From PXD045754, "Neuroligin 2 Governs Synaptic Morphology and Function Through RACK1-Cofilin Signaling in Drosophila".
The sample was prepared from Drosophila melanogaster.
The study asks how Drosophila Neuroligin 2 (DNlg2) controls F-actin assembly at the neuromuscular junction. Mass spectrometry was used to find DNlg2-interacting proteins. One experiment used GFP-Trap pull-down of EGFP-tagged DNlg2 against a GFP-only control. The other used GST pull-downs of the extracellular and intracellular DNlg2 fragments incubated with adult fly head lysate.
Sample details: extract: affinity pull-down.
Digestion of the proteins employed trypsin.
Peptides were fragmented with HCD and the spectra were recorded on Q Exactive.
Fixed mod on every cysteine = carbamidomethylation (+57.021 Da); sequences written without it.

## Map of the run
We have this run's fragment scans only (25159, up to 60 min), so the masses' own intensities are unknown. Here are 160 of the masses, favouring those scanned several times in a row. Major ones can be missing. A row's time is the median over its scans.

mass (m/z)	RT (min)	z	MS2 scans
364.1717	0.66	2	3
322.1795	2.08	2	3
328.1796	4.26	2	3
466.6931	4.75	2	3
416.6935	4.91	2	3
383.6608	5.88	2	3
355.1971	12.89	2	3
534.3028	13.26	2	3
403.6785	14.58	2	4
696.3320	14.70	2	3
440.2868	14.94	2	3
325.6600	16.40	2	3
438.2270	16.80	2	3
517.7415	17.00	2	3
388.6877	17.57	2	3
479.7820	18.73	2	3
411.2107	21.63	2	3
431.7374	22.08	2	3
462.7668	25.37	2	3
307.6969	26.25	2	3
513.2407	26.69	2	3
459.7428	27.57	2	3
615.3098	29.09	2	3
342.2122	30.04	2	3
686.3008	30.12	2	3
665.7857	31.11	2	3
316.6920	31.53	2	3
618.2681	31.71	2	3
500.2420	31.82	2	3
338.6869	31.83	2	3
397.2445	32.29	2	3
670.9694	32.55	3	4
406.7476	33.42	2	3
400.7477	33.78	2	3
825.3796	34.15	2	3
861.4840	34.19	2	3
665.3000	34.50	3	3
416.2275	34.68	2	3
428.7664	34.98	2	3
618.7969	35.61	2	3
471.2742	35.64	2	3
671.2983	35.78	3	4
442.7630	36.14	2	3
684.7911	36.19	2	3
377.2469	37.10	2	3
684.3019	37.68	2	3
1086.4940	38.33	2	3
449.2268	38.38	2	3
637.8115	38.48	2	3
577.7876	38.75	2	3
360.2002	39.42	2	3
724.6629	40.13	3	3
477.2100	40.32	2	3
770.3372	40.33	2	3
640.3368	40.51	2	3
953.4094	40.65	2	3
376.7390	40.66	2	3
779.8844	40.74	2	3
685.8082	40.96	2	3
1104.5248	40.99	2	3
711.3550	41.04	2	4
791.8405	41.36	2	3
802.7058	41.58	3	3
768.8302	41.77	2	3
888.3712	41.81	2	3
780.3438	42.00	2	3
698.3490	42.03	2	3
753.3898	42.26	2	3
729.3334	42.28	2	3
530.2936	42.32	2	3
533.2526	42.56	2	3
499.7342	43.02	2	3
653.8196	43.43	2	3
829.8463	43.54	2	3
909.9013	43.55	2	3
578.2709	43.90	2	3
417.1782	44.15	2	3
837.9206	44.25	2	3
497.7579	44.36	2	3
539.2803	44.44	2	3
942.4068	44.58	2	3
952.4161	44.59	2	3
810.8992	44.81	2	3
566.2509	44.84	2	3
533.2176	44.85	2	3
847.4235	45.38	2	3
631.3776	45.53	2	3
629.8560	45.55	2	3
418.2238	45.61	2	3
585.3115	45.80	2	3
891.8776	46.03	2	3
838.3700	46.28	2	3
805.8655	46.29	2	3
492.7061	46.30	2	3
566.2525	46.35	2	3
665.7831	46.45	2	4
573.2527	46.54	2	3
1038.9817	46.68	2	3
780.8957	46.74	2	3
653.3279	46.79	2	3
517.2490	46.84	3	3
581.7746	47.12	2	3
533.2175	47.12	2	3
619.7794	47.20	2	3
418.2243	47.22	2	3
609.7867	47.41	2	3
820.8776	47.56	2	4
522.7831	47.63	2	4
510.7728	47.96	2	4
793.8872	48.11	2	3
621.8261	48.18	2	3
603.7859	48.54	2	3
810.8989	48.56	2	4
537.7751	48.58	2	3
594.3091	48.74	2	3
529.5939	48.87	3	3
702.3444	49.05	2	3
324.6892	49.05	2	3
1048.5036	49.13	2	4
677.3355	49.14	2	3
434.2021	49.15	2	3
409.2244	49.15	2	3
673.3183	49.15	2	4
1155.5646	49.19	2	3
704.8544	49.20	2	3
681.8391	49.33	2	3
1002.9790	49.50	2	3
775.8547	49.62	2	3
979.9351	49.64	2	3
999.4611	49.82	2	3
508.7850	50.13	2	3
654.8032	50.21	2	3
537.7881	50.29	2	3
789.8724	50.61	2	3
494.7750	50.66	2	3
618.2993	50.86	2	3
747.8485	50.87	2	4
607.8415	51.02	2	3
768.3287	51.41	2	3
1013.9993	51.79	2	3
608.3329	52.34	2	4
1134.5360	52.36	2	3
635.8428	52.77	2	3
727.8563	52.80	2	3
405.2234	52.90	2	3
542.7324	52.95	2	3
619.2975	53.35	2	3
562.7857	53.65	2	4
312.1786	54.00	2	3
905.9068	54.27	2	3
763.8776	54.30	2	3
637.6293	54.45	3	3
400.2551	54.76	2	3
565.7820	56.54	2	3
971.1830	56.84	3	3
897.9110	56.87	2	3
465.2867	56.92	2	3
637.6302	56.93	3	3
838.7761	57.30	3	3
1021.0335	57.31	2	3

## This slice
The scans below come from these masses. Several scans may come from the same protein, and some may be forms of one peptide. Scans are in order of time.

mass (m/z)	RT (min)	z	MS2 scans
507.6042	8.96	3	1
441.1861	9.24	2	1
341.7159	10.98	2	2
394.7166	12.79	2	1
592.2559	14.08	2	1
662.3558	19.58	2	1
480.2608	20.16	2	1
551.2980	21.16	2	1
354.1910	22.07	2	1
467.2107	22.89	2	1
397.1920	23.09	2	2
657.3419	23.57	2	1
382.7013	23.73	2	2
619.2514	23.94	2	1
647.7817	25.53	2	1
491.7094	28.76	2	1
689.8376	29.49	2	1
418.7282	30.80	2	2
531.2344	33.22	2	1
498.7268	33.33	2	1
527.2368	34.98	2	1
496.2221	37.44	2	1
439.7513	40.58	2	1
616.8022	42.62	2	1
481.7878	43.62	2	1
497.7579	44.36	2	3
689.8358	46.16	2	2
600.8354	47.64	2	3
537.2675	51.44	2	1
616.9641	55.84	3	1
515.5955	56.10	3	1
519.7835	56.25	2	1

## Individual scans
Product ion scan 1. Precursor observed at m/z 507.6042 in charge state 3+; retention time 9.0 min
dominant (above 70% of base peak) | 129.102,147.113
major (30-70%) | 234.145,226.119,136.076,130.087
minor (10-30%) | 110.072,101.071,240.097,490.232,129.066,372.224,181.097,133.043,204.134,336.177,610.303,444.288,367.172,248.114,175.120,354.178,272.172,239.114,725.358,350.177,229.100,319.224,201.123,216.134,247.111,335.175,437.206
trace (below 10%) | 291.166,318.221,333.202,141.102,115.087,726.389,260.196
Identified fragments: no ion series assigned
Match: no confident match

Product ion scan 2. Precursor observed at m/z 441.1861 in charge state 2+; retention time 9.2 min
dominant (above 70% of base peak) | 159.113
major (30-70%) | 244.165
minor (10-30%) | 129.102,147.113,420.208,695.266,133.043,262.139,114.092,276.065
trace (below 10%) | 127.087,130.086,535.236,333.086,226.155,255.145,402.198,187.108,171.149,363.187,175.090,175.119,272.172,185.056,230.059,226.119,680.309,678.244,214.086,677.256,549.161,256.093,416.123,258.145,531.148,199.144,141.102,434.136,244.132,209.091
Identified fragments: 129.102 y(1)-H2O+, 130.086 y(1)-NH3+, 133.043 imm(C(cam)), 147.113 y(1)+, 159.113 a(2)+, 187.108 b(2)+, 244.132 y(2)-H2O+, 262.139 y(2)+, 276.065 CD internal, 333.086 CDG internal, 363.187 y(3)+, 402.198 y(4)-H2O+, 420.208 y(4)+, 434.136 CDGT internal, 535.236 y(5)+, 677.256 y(6)-H2O+, 678.244 y(6)-NH3+, 695.266 y(6)+
Match: SVCDGTDK
Conf.: 99%

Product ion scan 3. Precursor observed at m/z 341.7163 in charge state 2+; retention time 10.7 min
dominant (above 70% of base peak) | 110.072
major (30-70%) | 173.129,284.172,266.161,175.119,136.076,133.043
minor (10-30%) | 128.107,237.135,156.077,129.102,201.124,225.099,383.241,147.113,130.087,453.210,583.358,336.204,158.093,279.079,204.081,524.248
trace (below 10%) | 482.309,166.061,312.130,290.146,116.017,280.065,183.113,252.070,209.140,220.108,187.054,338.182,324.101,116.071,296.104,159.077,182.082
Identified fragments: no ion series assigned
Match: no reliable match

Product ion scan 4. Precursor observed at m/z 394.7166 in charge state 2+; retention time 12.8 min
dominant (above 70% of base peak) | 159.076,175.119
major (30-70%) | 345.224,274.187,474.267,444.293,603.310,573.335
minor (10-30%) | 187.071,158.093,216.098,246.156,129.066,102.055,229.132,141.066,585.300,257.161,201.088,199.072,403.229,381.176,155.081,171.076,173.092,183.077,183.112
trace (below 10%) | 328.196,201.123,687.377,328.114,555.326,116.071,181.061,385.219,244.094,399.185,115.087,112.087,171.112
Identified fragments: 102.055 imm(E), 112.087 imm(R-NH3), 158.093 y(1)-NH3+, 171.112 VA internal, 175.119 y(1)+, 199.072 b(2)-NH3+, 216.098 b(2)+, 229.132 y(2)-NH3+, 244.094 NE internal, 246.156 y(2)+, 328.114 b(3)-NH3+, 328.196 y(3)-NH3+, 345.224 y(3)+, 444.293 y(4)+, 555.326 y(5)-H2O+, 573.335 y(5)+, 687.377 y(6)+
Match: TNEVVAR
Conf.: 99%

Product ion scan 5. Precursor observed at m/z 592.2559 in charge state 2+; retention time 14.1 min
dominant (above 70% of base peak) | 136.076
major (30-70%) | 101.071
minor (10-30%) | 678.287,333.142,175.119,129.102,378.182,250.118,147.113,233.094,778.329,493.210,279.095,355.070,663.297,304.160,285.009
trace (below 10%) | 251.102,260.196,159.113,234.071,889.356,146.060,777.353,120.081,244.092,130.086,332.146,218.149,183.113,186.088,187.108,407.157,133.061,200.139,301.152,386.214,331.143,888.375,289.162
Identified fragments: 101.071 imm(Q), 129.102 y(1)-H2O+, 130.086 y(1)-NH3+, 136.076 imm(Y), 147.113 y(1)+, 186.088 GQ internal, 200.139 y(2)-H2O+, 218.149 y(2)+, 244.092 DQ internal, 251.102 a(2)+, 279.095 b(2)+, 378.182 y(3)+, 407.157 b(3)+, 493.210 y(4)+, 678.287 y(6)+, 777.353 y(7)+, 888.375 y(8)-NH3+
Match: YDQVGQDCAK
Conf.: 99%

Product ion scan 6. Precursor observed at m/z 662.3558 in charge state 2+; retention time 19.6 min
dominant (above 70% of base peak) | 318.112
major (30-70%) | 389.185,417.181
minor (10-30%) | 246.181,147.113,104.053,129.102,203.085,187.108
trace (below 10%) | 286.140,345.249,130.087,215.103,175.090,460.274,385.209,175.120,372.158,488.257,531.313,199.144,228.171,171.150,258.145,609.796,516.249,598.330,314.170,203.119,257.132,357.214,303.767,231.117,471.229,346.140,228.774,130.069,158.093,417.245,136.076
Identified fragments: no ion series assigned
Match: unknown

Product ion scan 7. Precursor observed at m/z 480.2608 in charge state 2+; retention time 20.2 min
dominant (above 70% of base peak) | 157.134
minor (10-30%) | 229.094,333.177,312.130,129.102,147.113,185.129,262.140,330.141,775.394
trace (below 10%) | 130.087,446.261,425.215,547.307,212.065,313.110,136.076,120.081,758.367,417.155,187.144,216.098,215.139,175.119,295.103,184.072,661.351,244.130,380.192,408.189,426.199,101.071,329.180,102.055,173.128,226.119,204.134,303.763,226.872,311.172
Identified fragments: 129.102 y(1)-H2O+, 130.087 y(1)-NH3+, 147.113 y(1)+, 157.134 a(2)+, 185.129 b(2)+, 187.144 TI-CO internal, 215.139 TI internal, 216.098 NT internal, 229.094 NN internal, 244.130 y(2)-H2O+, 262.140 y(2)+, 311.172 NTI-H2O internal, 312.130 NNT-H2O internal, 329.180 NTI internal, 330.141 NNT internal, 333.177 y(3)+, 446.261 y(4)+, 547.307 y(5)+, 661.351 y(6)+, 758.367 y(7)-NH3+, 775.394 y(7)+
Match: AINNTIADK
Conf.: 99%

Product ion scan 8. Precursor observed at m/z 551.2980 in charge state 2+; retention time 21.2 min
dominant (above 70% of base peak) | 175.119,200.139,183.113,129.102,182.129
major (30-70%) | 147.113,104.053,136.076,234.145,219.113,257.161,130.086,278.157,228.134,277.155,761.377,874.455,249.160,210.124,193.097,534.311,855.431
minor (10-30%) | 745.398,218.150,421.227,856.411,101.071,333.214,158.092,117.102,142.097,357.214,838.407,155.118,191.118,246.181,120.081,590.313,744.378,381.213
Identified fragments: 101.071 a(1)+, 129.102 y(1)-H2O+, 130.086 y(1)-NH3+, 147.113 y(1)+, 200.139 a(2)+, 210.124 b(2)-H2O+, 228.134 b(2)+, 246.181 y(2)+, 357.214 y(3)-NH3+, 381.213 b(4)-NH3+, 590.313 y(5)+, 761.377 y(7)+, 838.407 b(8)-H2O+, 856.411 b(8)+, 874.455 y(8)+
Match: QVLGNSEQVK
Conf.: 99%

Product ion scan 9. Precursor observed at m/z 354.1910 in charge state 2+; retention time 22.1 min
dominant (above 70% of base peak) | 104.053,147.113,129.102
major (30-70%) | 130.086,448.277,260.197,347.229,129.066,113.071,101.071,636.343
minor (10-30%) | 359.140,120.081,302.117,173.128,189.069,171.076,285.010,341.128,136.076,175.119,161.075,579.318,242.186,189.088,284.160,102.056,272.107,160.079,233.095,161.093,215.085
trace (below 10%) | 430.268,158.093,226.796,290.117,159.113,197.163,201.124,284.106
Identified fragments: 101.071 a(2)+, 104.053 imm(M), 129.066 b(2)+, 129.102 y(1)-H2O+, 130.086 y(1)-NH3+, 147.113 y(1)+, 161.075 GM-CO internal, 161.093 TS-CO internal, 171.076 TS-H2O internal, 173.128 SL-CO internal, 189.069 GM internal, 189.088 TS internal, 201.124 SL internal, 215.085 MT-H2O internal, 233.095 MT internal, 242.186 y(2)-H2O+, 260.197 y(2)+, 272.107 GMT-H2O internal, 290.117 GMT internal, 347.229 y(3)+, 430.268 y(4)-H2O+, 448.277 y(4)+, 579.318 y(5)+, 636.343 y(6)+
Match: AGMTSLK
Conf.: 99%

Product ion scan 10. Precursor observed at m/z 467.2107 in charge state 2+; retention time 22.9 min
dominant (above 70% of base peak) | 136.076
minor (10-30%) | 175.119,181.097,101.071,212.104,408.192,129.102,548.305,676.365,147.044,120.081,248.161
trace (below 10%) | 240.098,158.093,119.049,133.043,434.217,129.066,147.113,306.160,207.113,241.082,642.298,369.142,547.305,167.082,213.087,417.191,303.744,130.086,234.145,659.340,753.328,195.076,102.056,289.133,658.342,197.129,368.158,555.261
Identified fragments: 101.071 imm(Q), 120.081 imm(F), 129.102 y(1)-H2O+, 130.086 y(1)-NH3+, 133.043 imm(C(cam)), 136.076 imm(Y), 147.113 y(1)+, 248.161 y(2)+, 408.192 y(3)+, 555.261 y(4)+, 642.298 y(5)+, 753.328 y(6)-NH3+
Match: YQSFCTK
Conf.: 99%

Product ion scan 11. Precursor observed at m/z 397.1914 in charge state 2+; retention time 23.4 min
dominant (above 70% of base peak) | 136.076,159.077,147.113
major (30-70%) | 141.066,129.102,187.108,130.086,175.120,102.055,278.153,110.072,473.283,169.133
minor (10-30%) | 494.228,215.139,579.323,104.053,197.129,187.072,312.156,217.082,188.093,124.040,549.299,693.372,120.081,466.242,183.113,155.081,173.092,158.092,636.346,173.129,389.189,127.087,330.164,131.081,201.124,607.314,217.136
Identified fragments: 102.055 imm(E), 104.053 imm(M), 129.102 y(1)-H2O+, 130.086 y(1)-NH3+, 147.113 y(1)+, 159.077 a(2)+, 187.072 b(2)+, 278.153 y(2)+, 312.156 ELS-H2O internal, 330.164 ELS internal, 389.189 y(3)-H2O+, 494.228 y(4)+, 607.314 y(5)+
Match: GELSEMK
Conf.: 95%

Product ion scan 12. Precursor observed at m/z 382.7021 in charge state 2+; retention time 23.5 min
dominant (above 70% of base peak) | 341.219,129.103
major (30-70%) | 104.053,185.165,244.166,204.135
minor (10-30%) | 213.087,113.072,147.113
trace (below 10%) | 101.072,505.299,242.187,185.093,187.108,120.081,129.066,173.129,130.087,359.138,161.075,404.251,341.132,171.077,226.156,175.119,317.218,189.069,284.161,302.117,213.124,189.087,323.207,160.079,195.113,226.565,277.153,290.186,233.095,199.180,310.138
Relative to scan 9, this peptide measures about 57.02 Da heavier. The peaks in common include scan 9's b(2)+. Moved by the same mass: that scan's y(1)+ to 204.135 (y(2)+ here), y(2)+ to 317.218 (y(3)+ here), y(3)+ to 404.251 (y(4)+ here), y(4)+ to 505.299 (y(5)+ here).
Identified fragments: 101.072 a(2)+, 104.053 imm(M), 129.066 b(2)+, 187.108 y(2)-NH3+, 204.135 y(2)+, 317.218 y(3)+, 404.251 y(4)+, 505.299 y(5)+
Match: AGMTSLKG
Conf.: 99%

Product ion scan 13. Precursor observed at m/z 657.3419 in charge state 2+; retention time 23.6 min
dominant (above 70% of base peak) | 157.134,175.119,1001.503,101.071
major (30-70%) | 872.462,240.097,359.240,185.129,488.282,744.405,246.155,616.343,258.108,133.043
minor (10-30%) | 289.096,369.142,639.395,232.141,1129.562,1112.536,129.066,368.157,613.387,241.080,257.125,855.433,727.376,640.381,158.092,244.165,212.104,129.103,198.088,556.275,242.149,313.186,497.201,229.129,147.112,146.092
Identified fragments: 101.071 imm(Q), 157.134 a(2)+, 158.092 y(1)-NH3+, 175.119 y(1)+, 185.129 b(2)+, 229.129 y(2)-NH3+, 240.097 QE-H2O internal, 242.149 LQ internal, 246.155 y(2)+, 257.125 QQ internal, 258.108 QE internal, 313.186 b(3)+, 359.240 y(3)+, 488.282 y(4)+, 556.275 y(9)-H2O++, 616.343 y(5)+, 727.376 y(6)-NH3+, 744.405 y(6)+, 855.433 y(7)-NH3+, 872.462 y(7)+, 1001.503 y(8)+, 1112.536 y(9)-NH3+, 1129.562 y(9)+
Match: ALQEQQQELAR
Conf.: 99%

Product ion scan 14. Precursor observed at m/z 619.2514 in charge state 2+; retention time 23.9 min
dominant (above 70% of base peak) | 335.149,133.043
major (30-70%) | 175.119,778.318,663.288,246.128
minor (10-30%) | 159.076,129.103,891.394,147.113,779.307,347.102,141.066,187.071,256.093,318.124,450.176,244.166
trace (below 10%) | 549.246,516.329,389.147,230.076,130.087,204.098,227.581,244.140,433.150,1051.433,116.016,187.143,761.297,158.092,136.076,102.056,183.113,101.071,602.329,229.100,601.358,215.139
Identified fragments: 102.056 imm(E), 133.043 imm(C(cam)), 158.092 y(1)-NH3+, 159.076 a(2)+, 175.119 y(1)+, 187.071 b(2)+, 230.076 DN internal, 318.124 y(2)-NH3+, 335.149 y(2)+, 347.102 b(3)+, 389.147 CLD internal, 433.150 y(3)-NH3+, 450.176 y(3)+, 549.246 y(4)+, 663.288 y(5)+, 778.318 y(6)+, 891.394 y(7)+, 1051.433 y(8)+
Match: GECLDNVDCR
Conf.: 99%

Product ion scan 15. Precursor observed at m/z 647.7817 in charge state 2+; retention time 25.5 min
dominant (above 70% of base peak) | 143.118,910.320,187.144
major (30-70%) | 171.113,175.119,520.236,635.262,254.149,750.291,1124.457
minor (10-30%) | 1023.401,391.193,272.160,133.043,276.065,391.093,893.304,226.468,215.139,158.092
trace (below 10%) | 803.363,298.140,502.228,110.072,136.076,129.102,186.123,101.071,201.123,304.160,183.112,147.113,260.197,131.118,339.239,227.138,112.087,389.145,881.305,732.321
Identified fragments: 112.087 imm(R-NH3), 133.043 imm(C(cam)), 143.118 a(2)+, 158.092 y(1)-NH3+, 171.113 b(2)+, 175.119 y(1)+, 183.112 VT-H2O internal, 187.144 TL-CO internal, 201.123 VT internal, 215.139 TL internal, 254.149 b(3)-H2O+, 272.160 b(3)+, 276.065 CD internal, 304.160 y(2)+, 389.145 LCD internal, 391.093 CDD internal, 391.193 y(3)+, 502.228 y(4)-H2O+, 520.236 y(4)+, 635.262 y(5)+, 750.291 y(6)+, 910.320 y(7)+, 1023.401 y(8)+, 1124.457 y(9)+
Match: AVTLCDDESER
Conf.: 99%

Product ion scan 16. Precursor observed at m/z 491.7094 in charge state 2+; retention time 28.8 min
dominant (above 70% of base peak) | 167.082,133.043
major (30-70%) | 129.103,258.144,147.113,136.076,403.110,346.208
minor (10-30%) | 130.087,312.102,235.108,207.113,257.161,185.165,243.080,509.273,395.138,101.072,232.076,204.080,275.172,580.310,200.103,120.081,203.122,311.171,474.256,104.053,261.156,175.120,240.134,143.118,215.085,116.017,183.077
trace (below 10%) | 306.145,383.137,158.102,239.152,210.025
Identified fragments: 101.072 imm(Q), 104.053 imm(M), 129.103 y(1)-H2O+, 130.087 y(1)-NH3+, 133.043 imm(C(cam)), 136.076 imm(Y), 147.113 y(1)+, 215.085 a(2)+, 243.080 b(2)+, 257.161 y(2)-H2O+, 258.144 y(2)-NH3+, 275.172 y(2)+, 306.145 AYA internal, 346.208 y(3)+, 395.138 CAY internal, 403.110 b(3)+, 509.273 y(4)+, 580.310 y(5)+
Match: (pyro)-QMCAYAQK
Conf.: 99%

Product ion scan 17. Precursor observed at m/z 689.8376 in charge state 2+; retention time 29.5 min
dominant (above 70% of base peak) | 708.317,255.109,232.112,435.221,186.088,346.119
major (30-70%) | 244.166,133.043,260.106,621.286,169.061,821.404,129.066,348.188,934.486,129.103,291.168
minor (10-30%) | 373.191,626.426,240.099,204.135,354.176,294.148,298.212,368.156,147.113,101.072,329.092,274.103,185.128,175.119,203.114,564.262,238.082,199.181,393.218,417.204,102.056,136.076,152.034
Identified fragments: 101.072 imm(Q), 102.056 imm(E), 129.103 y(1)-H2O+, 133.043 imm(C(cam)), 147.113 y(1)+, 169.061 b(2)-NH3+, 186.088 b(2)+, 204.135 y(2)+, 232.112 CV-CO internal, 260.106 CV internal, 274.103 SGE internal, 291.168 y(3)+, 329.092 b(3)-NH3+, 346.119 b(3)+, 348.188 y(4)+, 373.191 CVL internal, 435.221 y(5)+, 564.262 y(6)+, 621.286 y(7)+, 708.317 y(8)+, 821.404 y(9)+, 934.486 y(10)+
Match: GQCVLISGESGSGK
Conf.: 99%

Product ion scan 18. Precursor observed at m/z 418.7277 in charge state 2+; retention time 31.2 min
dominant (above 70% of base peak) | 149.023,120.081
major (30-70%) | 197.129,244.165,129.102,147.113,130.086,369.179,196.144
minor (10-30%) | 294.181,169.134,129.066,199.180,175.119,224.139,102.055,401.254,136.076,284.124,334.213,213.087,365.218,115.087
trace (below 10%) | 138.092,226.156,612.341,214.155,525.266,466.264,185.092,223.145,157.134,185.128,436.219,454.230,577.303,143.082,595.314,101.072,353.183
Identified fragments: 101.072 a(1)+, 102.055 imm(E), 120.081 imm(F), 129.102 y(1)-H2O+, 130.086 y(1)-NH3+, 147.113 y(1)+, 214.155 a(2)+, 224.139 b(2)-H2O+, 294.181 y(2)+, 353.183 b(3)-H2O+, 365.218 y(3)+, 454.230 b(4)-H2O+, 466.264 y(4)+, 525.266 b(5)-H2O+, 577.303 y(5)-H2O+, 595.314 y(5)+
Match: QIETAFK
Conf.: 98%

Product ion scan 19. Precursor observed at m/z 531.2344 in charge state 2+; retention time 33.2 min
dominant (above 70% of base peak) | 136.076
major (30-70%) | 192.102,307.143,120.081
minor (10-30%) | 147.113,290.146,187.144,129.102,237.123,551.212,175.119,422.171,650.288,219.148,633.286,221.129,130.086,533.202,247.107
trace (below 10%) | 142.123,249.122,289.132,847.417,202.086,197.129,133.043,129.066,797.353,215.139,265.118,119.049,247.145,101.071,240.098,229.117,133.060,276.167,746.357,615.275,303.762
Identified fragments: 120.081 imm(F), 129.102 y(1)-H2O+, 130.086 y(1)-NH3+, 133.043 imm(C(cam)), 136.076 imm(Y), 147.113 y(1)+, 219.148 FV-CO internal, 221.129 TF-CO internal, 229.117 VE internal, 237.123 a(2)+, 247.107 b(2)-H2O+, 247.145 FV internal, 249.122 TF internal, 265.118 b(2)+, 289.132 y(2)-H2O+, 307.143 y(2)+, 422.171 y(3)+, 533.202 y(4)-H2O+, 551.212 y(4)+, 650.288 y(5)+, 797.353 y(6)+
Match: YTFVEDCK
Conf.: 99%

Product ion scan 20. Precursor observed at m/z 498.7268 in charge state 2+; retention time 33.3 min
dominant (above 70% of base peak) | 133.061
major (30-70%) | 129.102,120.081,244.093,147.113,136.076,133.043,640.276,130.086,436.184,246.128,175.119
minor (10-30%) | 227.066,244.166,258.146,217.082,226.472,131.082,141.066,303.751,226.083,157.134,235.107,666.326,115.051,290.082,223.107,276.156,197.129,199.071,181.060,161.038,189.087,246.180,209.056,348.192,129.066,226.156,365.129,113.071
Identified fragments: 120.081 imm(F), 129.102 y(1)-H2O+, 130.086 y(1)-NH3+, 133.043 imm(C(cam)), 147.113 y(1)+, 226.083 b(2)-H2O+, 227.066 b(2)-NH3+, 244.093 b(2)+, 258.146 y(2)-H2O+, 276.156 y(2)+, 365.129 GFC internal, 436.184 y(3)+, 640.276 y(5)+
Match: DQLGFCEK
Conf.: 99%

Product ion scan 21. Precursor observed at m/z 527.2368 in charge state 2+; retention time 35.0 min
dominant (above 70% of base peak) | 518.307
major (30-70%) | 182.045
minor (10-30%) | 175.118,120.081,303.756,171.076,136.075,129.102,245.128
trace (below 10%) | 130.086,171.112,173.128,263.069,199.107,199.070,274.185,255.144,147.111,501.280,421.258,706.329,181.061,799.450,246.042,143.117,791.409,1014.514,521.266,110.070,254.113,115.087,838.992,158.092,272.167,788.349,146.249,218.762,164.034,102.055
Identified fragments: 120.081 imm(F), 158.092 y(1)-NH3+, 175.118 y(1)+, 199.070 b(2)-CH4SO+, 245.128 PF internal, 263.069 b(2)+, 274.185 y(2)+, 421.258 y(3)+, 501.280 y(4)-NH3+, 518.307 y(4)+, 791.409 y(7)+
Match: DM(ox)TGDPFVR
Conf.: 99%

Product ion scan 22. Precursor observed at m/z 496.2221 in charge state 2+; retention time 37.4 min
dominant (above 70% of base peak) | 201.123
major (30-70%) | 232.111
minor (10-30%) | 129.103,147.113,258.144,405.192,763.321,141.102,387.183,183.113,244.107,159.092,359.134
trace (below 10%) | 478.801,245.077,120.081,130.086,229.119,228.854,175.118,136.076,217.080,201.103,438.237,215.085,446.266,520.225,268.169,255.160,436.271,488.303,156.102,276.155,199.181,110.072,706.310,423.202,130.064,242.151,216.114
Identified fragments: 129.103 y(1)-H2O+, 130.086 y(1)-NH3+, 147.113 y(1)+, 159.092 imm(W), 201.123 a(2)+, 216.114 GW-CO internal, 217.080 DE-CO internal, 229.119 b(2)+, 244.107 GW internal, 245.077 DE internal, 258.144 a(3)+, 276.155 y(2)+, 359.134 GWD internal, 387.183 y(3)-H2O+, 405.192 y(3)+, 520.225 y(4)+, 706.310 y(5)+, 763.321 y(6)+
Match: DLGWDEEK
Conf.: 99%

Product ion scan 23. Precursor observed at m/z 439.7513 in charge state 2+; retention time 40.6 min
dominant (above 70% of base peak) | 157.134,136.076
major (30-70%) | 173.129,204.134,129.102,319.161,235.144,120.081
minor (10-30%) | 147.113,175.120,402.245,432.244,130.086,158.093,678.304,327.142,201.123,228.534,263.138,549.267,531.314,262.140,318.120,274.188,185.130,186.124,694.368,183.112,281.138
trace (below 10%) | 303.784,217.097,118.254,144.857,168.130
Identified fragments: 129.102 y(1)-H2O+, 130.086 y(1)-NH3+, 136.076 imm(Y), 147.113 y(1)+, 157.134 a(2)+, 185.130 b(2)+, 186.124 y(2)-H2O+, 204.134 y(2)+, 235.144 YV-CO internal, 263.138 YV internal, 319.161 y(3)+, 432.244 y(4)+, 531.314 y(5)+
Match: AIYVLDGK
Conf.: 99%

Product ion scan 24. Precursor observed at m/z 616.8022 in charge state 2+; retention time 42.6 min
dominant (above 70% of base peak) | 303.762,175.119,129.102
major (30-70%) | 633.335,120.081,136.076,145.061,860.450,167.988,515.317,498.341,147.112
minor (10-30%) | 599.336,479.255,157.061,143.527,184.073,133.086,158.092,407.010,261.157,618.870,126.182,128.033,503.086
Identified fragments: no ion series assigned
Match: unassigned

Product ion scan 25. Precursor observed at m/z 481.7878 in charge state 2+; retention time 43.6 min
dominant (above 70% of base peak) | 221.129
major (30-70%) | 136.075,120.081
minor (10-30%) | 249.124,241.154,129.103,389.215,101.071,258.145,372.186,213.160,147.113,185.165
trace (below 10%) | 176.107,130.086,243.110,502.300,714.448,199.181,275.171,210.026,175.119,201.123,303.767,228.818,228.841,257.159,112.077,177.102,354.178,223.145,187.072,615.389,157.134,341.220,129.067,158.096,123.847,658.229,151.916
Identified fragments: 101.071 imm(Q), 120.081 imm(F), 129.103 y(1)-H2O+, 130.086 y(1)-NH3+, 147.113 y(1)+, 185.165 VL-CO internal, 213.160 VL internal, 221.129 a(2)+, 243.110 NQ internal, 249.124 b(2)+, 258.145 y(2)-NH3+, 275.171 y(2)+, 341.220 LIN internal, 372.186 y(3)-NH3+, 389.215 y(3)+, 502.300 y(4)+, 615.389 y(5)+, 714.448 y(6)+
Match: TFVLINQK
Conf.: 99%

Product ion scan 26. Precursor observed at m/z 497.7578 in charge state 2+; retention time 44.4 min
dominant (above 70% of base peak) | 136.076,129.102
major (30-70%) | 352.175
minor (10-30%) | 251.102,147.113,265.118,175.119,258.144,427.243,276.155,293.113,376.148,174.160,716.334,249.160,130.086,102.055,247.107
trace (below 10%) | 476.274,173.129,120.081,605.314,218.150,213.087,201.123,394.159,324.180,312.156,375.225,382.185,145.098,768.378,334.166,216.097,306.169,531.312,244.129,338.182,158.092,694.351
Identified fragments: 102.055 imm(E), 129.102 y(1)-H2O+, 130.086 y(1)-NH3+, 136.076 imm(Y), 147.113 y(1)+, 258.144 y(2)-H2O+, 276.155 y(2)+, 375.225 y(3)+, 376.148 YET-H2O internal, 394.159 YET internal, 476.274 y(4)+, 605.314 y(5)+, 768.378 y(6)+
Match: (ac)-ALYETVEK
Conf.: 99%

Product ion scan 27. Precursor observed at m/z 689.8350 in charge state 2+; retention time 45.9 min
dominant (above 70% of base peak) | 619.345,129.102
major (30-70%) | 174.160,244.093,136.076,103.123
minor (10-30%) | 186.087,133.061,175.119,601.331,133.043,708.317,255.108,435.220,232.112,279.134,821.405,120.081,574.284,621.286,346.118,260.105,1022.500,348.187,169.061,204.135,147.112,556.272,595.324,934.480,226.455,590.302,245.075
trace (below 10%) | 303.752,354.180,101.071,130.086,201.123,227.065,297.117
The same precursor as scan 17, but 16 min later. Recurring here: that scan's y(1)+, y(2)+, y(4)+, y(5)+, y(7)+, y(8)+, y(9)+ and y(10)+.
Identified fragments: 101.071 imm(Q), 129.102 y(1)-H2O+, 130.086 y(1)-NH3+, 133.043 imm(C(cam)), 147.112 y(1)+, 169.061 b(2)-NH3+, 186.087 b(2)+, 204.135 y(2)+, 346.118 b(3)+, 348.187 y(4)+, 435.220 y(5)+, 621.286 y(7)+, 708.317 y(8)+, 821.405 y(9)+, 934.480 y(10)+
Match: GQCVLISGESGSGK
Conf.: 99%

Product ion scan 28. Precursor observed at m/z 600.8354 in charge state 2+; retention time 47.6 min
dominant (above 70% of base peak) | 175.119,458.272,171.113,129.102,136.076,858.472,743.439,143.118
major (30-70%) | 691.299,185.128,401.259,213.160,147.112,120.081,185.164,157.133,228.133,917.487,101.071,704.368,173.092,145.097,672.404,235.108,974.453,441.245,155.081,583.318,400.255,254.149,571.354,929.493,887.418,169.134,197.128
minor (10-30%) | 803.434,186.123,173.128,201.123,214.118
Identified fragments: 101.071 imm(Q), 157.133 a(2)+, 175.119 y(1)+, 185.128 b(2)+, 704.368 y(6)+, 803.434 y(7)+, 917.487 y(8)+
Match: IAVNVQQVSSR
Conf.: 99%

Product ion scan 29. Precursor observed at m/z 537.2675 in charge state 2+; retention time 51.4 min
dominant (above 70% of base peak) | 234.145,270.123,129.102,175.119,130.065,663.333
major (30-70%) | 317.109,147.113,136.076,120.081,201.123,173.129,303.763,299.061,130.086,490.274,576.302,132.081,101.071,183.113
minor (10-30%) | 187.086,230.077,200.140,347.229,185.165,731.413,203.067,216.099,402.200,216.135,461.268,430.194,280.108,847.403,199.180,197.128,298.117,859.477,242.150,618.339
Identified fragments: 101.071 imm(Q), 129.102 y(1)-H2O+, 130.086 y(1)-NH3+, 147.113 y(1)+, 216.135 y(2)-H2O+, 234.145 y(2)+, 270.123 a(2)+, 280.108 b(2)-H2O+, 298.117 b(2)+, 317.109 SDN internal, 347.229 y(3)+, 430.194 LSDN internal, 461.268 y(4)+, 576.302 y(5)+, 663.333 y(6)+
Match: (pyro)-QWLSDNISK
Conf.: 99%

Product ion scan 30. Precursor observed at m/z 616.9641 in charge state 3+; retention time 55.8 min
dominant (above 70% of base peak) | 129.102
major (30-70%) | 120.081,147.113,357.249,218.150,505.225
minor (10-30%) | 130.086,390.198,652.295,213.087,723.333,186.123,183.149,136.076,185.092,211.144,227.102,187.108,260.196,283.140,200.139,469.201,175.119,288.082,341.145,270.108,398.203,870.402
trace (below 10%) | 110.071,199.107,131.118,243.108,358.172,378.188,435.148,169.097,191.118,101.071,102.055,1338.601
Identified fragments: 101.071 imm(Q), 102.055 imm(E), 120.081 imm(F), 129.102 y(1)-H2O+, 130.086 y(1)-NH3+, 147.113 y(1)+, 183.149 a(2)+, 185.092 PD-CO internal, 186.123 GK internal, 199.107 PE-CO internal, 200.139 y(2)-H2O+, 211.144 b(2)+, 213.087 PD internal, 218.150 y(2)+, 227.102 PE internal, 243.108 NQ internal, 270.108 PDG internal, 288.082 N(deam)GD internal, 341.145 PEN internal, 390.198 y(4)+, 398.203 PDGK internal, 435.148 FN(deam)GD internal, 469.201 PENQ internal, 505.225 y(5)+, 652.295 y(6)+, 723.333 y(7)+, 870.402 y(8)+, 1338.601 y(12)+
Match: IPDGKPENQFAFN(deam)GDAK
Conf.: 90%

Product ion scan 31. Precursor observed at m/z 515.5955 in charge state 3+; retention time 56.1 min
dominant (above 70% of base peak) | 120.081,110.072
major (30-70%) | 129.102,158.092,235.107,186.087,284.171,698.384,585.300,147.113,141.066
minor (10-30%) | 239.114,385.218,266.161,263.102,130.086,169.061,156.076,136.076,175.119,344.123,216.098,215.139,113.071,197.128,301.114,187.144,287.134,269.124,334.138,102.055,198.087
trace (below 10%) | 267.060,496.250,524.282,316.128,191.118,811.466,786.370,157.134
Identified fragments: 102.055 imm(E), 110.072 imm(H), 120.081 imm(F), 129.102 y(1)-H2O+, 130.086 y(1)-NH3+, 147.113 y(1)+, 158.092 a(2)+, 169.061 b(2)-NH3+, 186.087 b(2)+, 187.144 TI-CO internal, 197.128 TI-H2O internal, 198.087 NT-H2O internal, 215.139 TI internal, 216.098 NT internal, 235.107 DF-CO internal, 239.114 TH internal, 263.102 DF internal, 266.161 y(2)-H2O+, 269.124 ANT-H2O internal, 284.171 y(2)+, 287.134 ANT internal, 301.114 b(3)+, 334.138 ADF internal, 385.218 y(3)+, 496.250 y(4)-H2O+, 585.300 y(5)+, 698.384 y(6)+, 811.466 y(7)+
Match: NADFANTIIAETHK
Conf.: 99%

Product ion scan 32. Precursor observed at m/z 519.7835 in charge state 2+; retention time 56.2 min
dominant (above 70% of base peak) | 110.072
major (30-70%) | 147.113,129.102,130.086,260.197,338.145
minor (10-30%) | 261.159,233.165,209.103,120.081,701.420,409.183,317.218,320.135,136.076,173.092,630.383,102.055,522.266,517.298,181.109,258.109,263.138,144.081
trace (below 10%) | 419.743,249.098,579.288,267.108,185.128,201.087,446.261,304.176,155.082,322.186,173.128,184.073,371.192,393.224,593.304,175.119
Identified fragments: 102.055 imm(E), 110.072 imm(H), 129.102 y(1)-H2O+, 130.086 y(1)-NH3+, 147.113 y(1)+, 173.092 a(2)+, 181.109 HA-CO internal, 185.128 AL internal, 201.087 b(2)+, 209.103 HA internal, 249.098 EH-H2O internal, 258.109 AEG internal, 260.197 y(2)+, 267.108 EH internal, 317.218 y(3)+, 320.135 b(3)-H2O+, 322.186 HAL internal, 338.145 b(3)+, 371.192 LAEG internal, 393.224 HALA internal, 409.183 b(4)+, 419.743 y(8)++, 446.261 y(4)+, 517.298 y(5)+, 522.266 b(5)+, 593.304 b(6)+, 630.383 y(6)+, 701.420 y(7)+
Match: AEHALAEGLK
Conf.: 99%

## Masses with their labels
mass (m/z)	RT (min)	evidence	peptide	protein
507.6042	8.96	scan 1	unknown	-
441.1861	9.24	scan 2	SVCDGTDK	CCT6
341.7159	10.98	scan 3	unknown	-
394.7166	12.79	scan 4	TNEVVAR	Tpi
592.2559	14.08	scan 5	YDQVGQDCAK	Msp300
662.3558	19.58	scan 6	unknown	-
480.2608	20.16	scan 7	AINNTIADK	CCT6
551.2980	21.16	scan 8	QVLGNSEQVK	Msp300
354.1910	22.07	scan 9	AGMTSLK	CCT6
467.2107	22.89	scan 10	YQSFCTK	Myo61F
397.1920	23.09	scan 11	GELSEMK	Msp300
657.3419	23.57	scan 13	ALQEQQQELAR	Msp300
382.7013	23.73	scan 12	AGMTSLKG	CCT6
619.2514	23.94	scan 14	GECLDNVDCR	aspr
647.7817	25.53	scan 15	AVTLCDDESER	Msp300
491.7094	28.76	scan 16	(pyro)-QMCAYAQK	Tpi
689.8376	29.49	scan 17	GQCVLISGESGSGK	Myo61F
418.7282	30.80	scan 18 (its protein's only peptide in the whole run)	QIETAFK	Manf (rests on one peptide)
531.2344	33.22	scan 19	YTFVEDCK	CCT6
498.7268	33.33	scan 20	DQLGFCEK	Msp300
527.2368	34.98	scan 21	DM(ox)TGDPFVR	aspr
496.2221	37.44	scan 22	DLGWDEEK	Myo61F
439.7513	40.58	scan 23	AIYVLDGK	Myo61F
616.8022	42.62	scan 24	unknown	-
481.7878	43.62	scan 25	TFVLINQK	CCT6
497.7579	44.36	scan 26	(ac)-ALYETVEK	Nurf-38
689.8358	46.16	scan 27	GQCVLISGESGSGK	Myo61F
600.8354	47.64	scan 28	IAVNVQQVSSR	Msp300
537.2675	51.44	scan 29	(pyro)-QWLSDNISK	Tpi
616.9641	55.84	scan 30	IPDGKPENQFAFN(deam)GDAK	Nurf-38
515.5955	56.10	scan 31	NADFANTIIAETHK	Nurf-38
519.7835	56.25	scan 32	AEHALAEGLK	Tpi

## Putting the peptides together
- Scans 2, 7, 9, 12, 19 and 25: 6 peptides of Chaperonin containing TCP1 subunit 6 (CCT6, Q9VXQ5). These scans cover residues 282-297, 362-369, 399-407 and 526-533 of its 533 residues.
- Scans 4, 16, 29 and 32: 4 peptides of Triosephosphate isomerase (Tpi, P29613). These scans cover residues 112-121, 138-152 and 189-197 of its 247 residues.
- Scans 5, 8, 11, 13, 15, 20 and 28: 7 peptides of Muscle-specific protein 300 kDa (Msp300, M9MRD1). These scans cover residues 1315-1324, 3390-3400, 4264-4273, 4467-4477, 6351-6357, 8232-8239 and 11236-11246 of its 12345 residues.
- Scans 10, 17, 22, 23 and 27: 4 peptides of Unconventional myosin IC (Myo61F, Q23979). These scans cover residues 107-120, 672-679, 896-902 and 921-928 of its 1035 residues.
- Scans 14 and 21: 2 peptides of Asperous, isoform A (aspr, Q9W5X1). These scans cover residues 105-114 and 313-321 of its 441 residues.
- Scans 26, 30 and 31: 3 peptides of Inorganic pyrophosphatase (Nurf-38, O77460). These scans cover residues 50-57 and 245-275 of its 338 residues.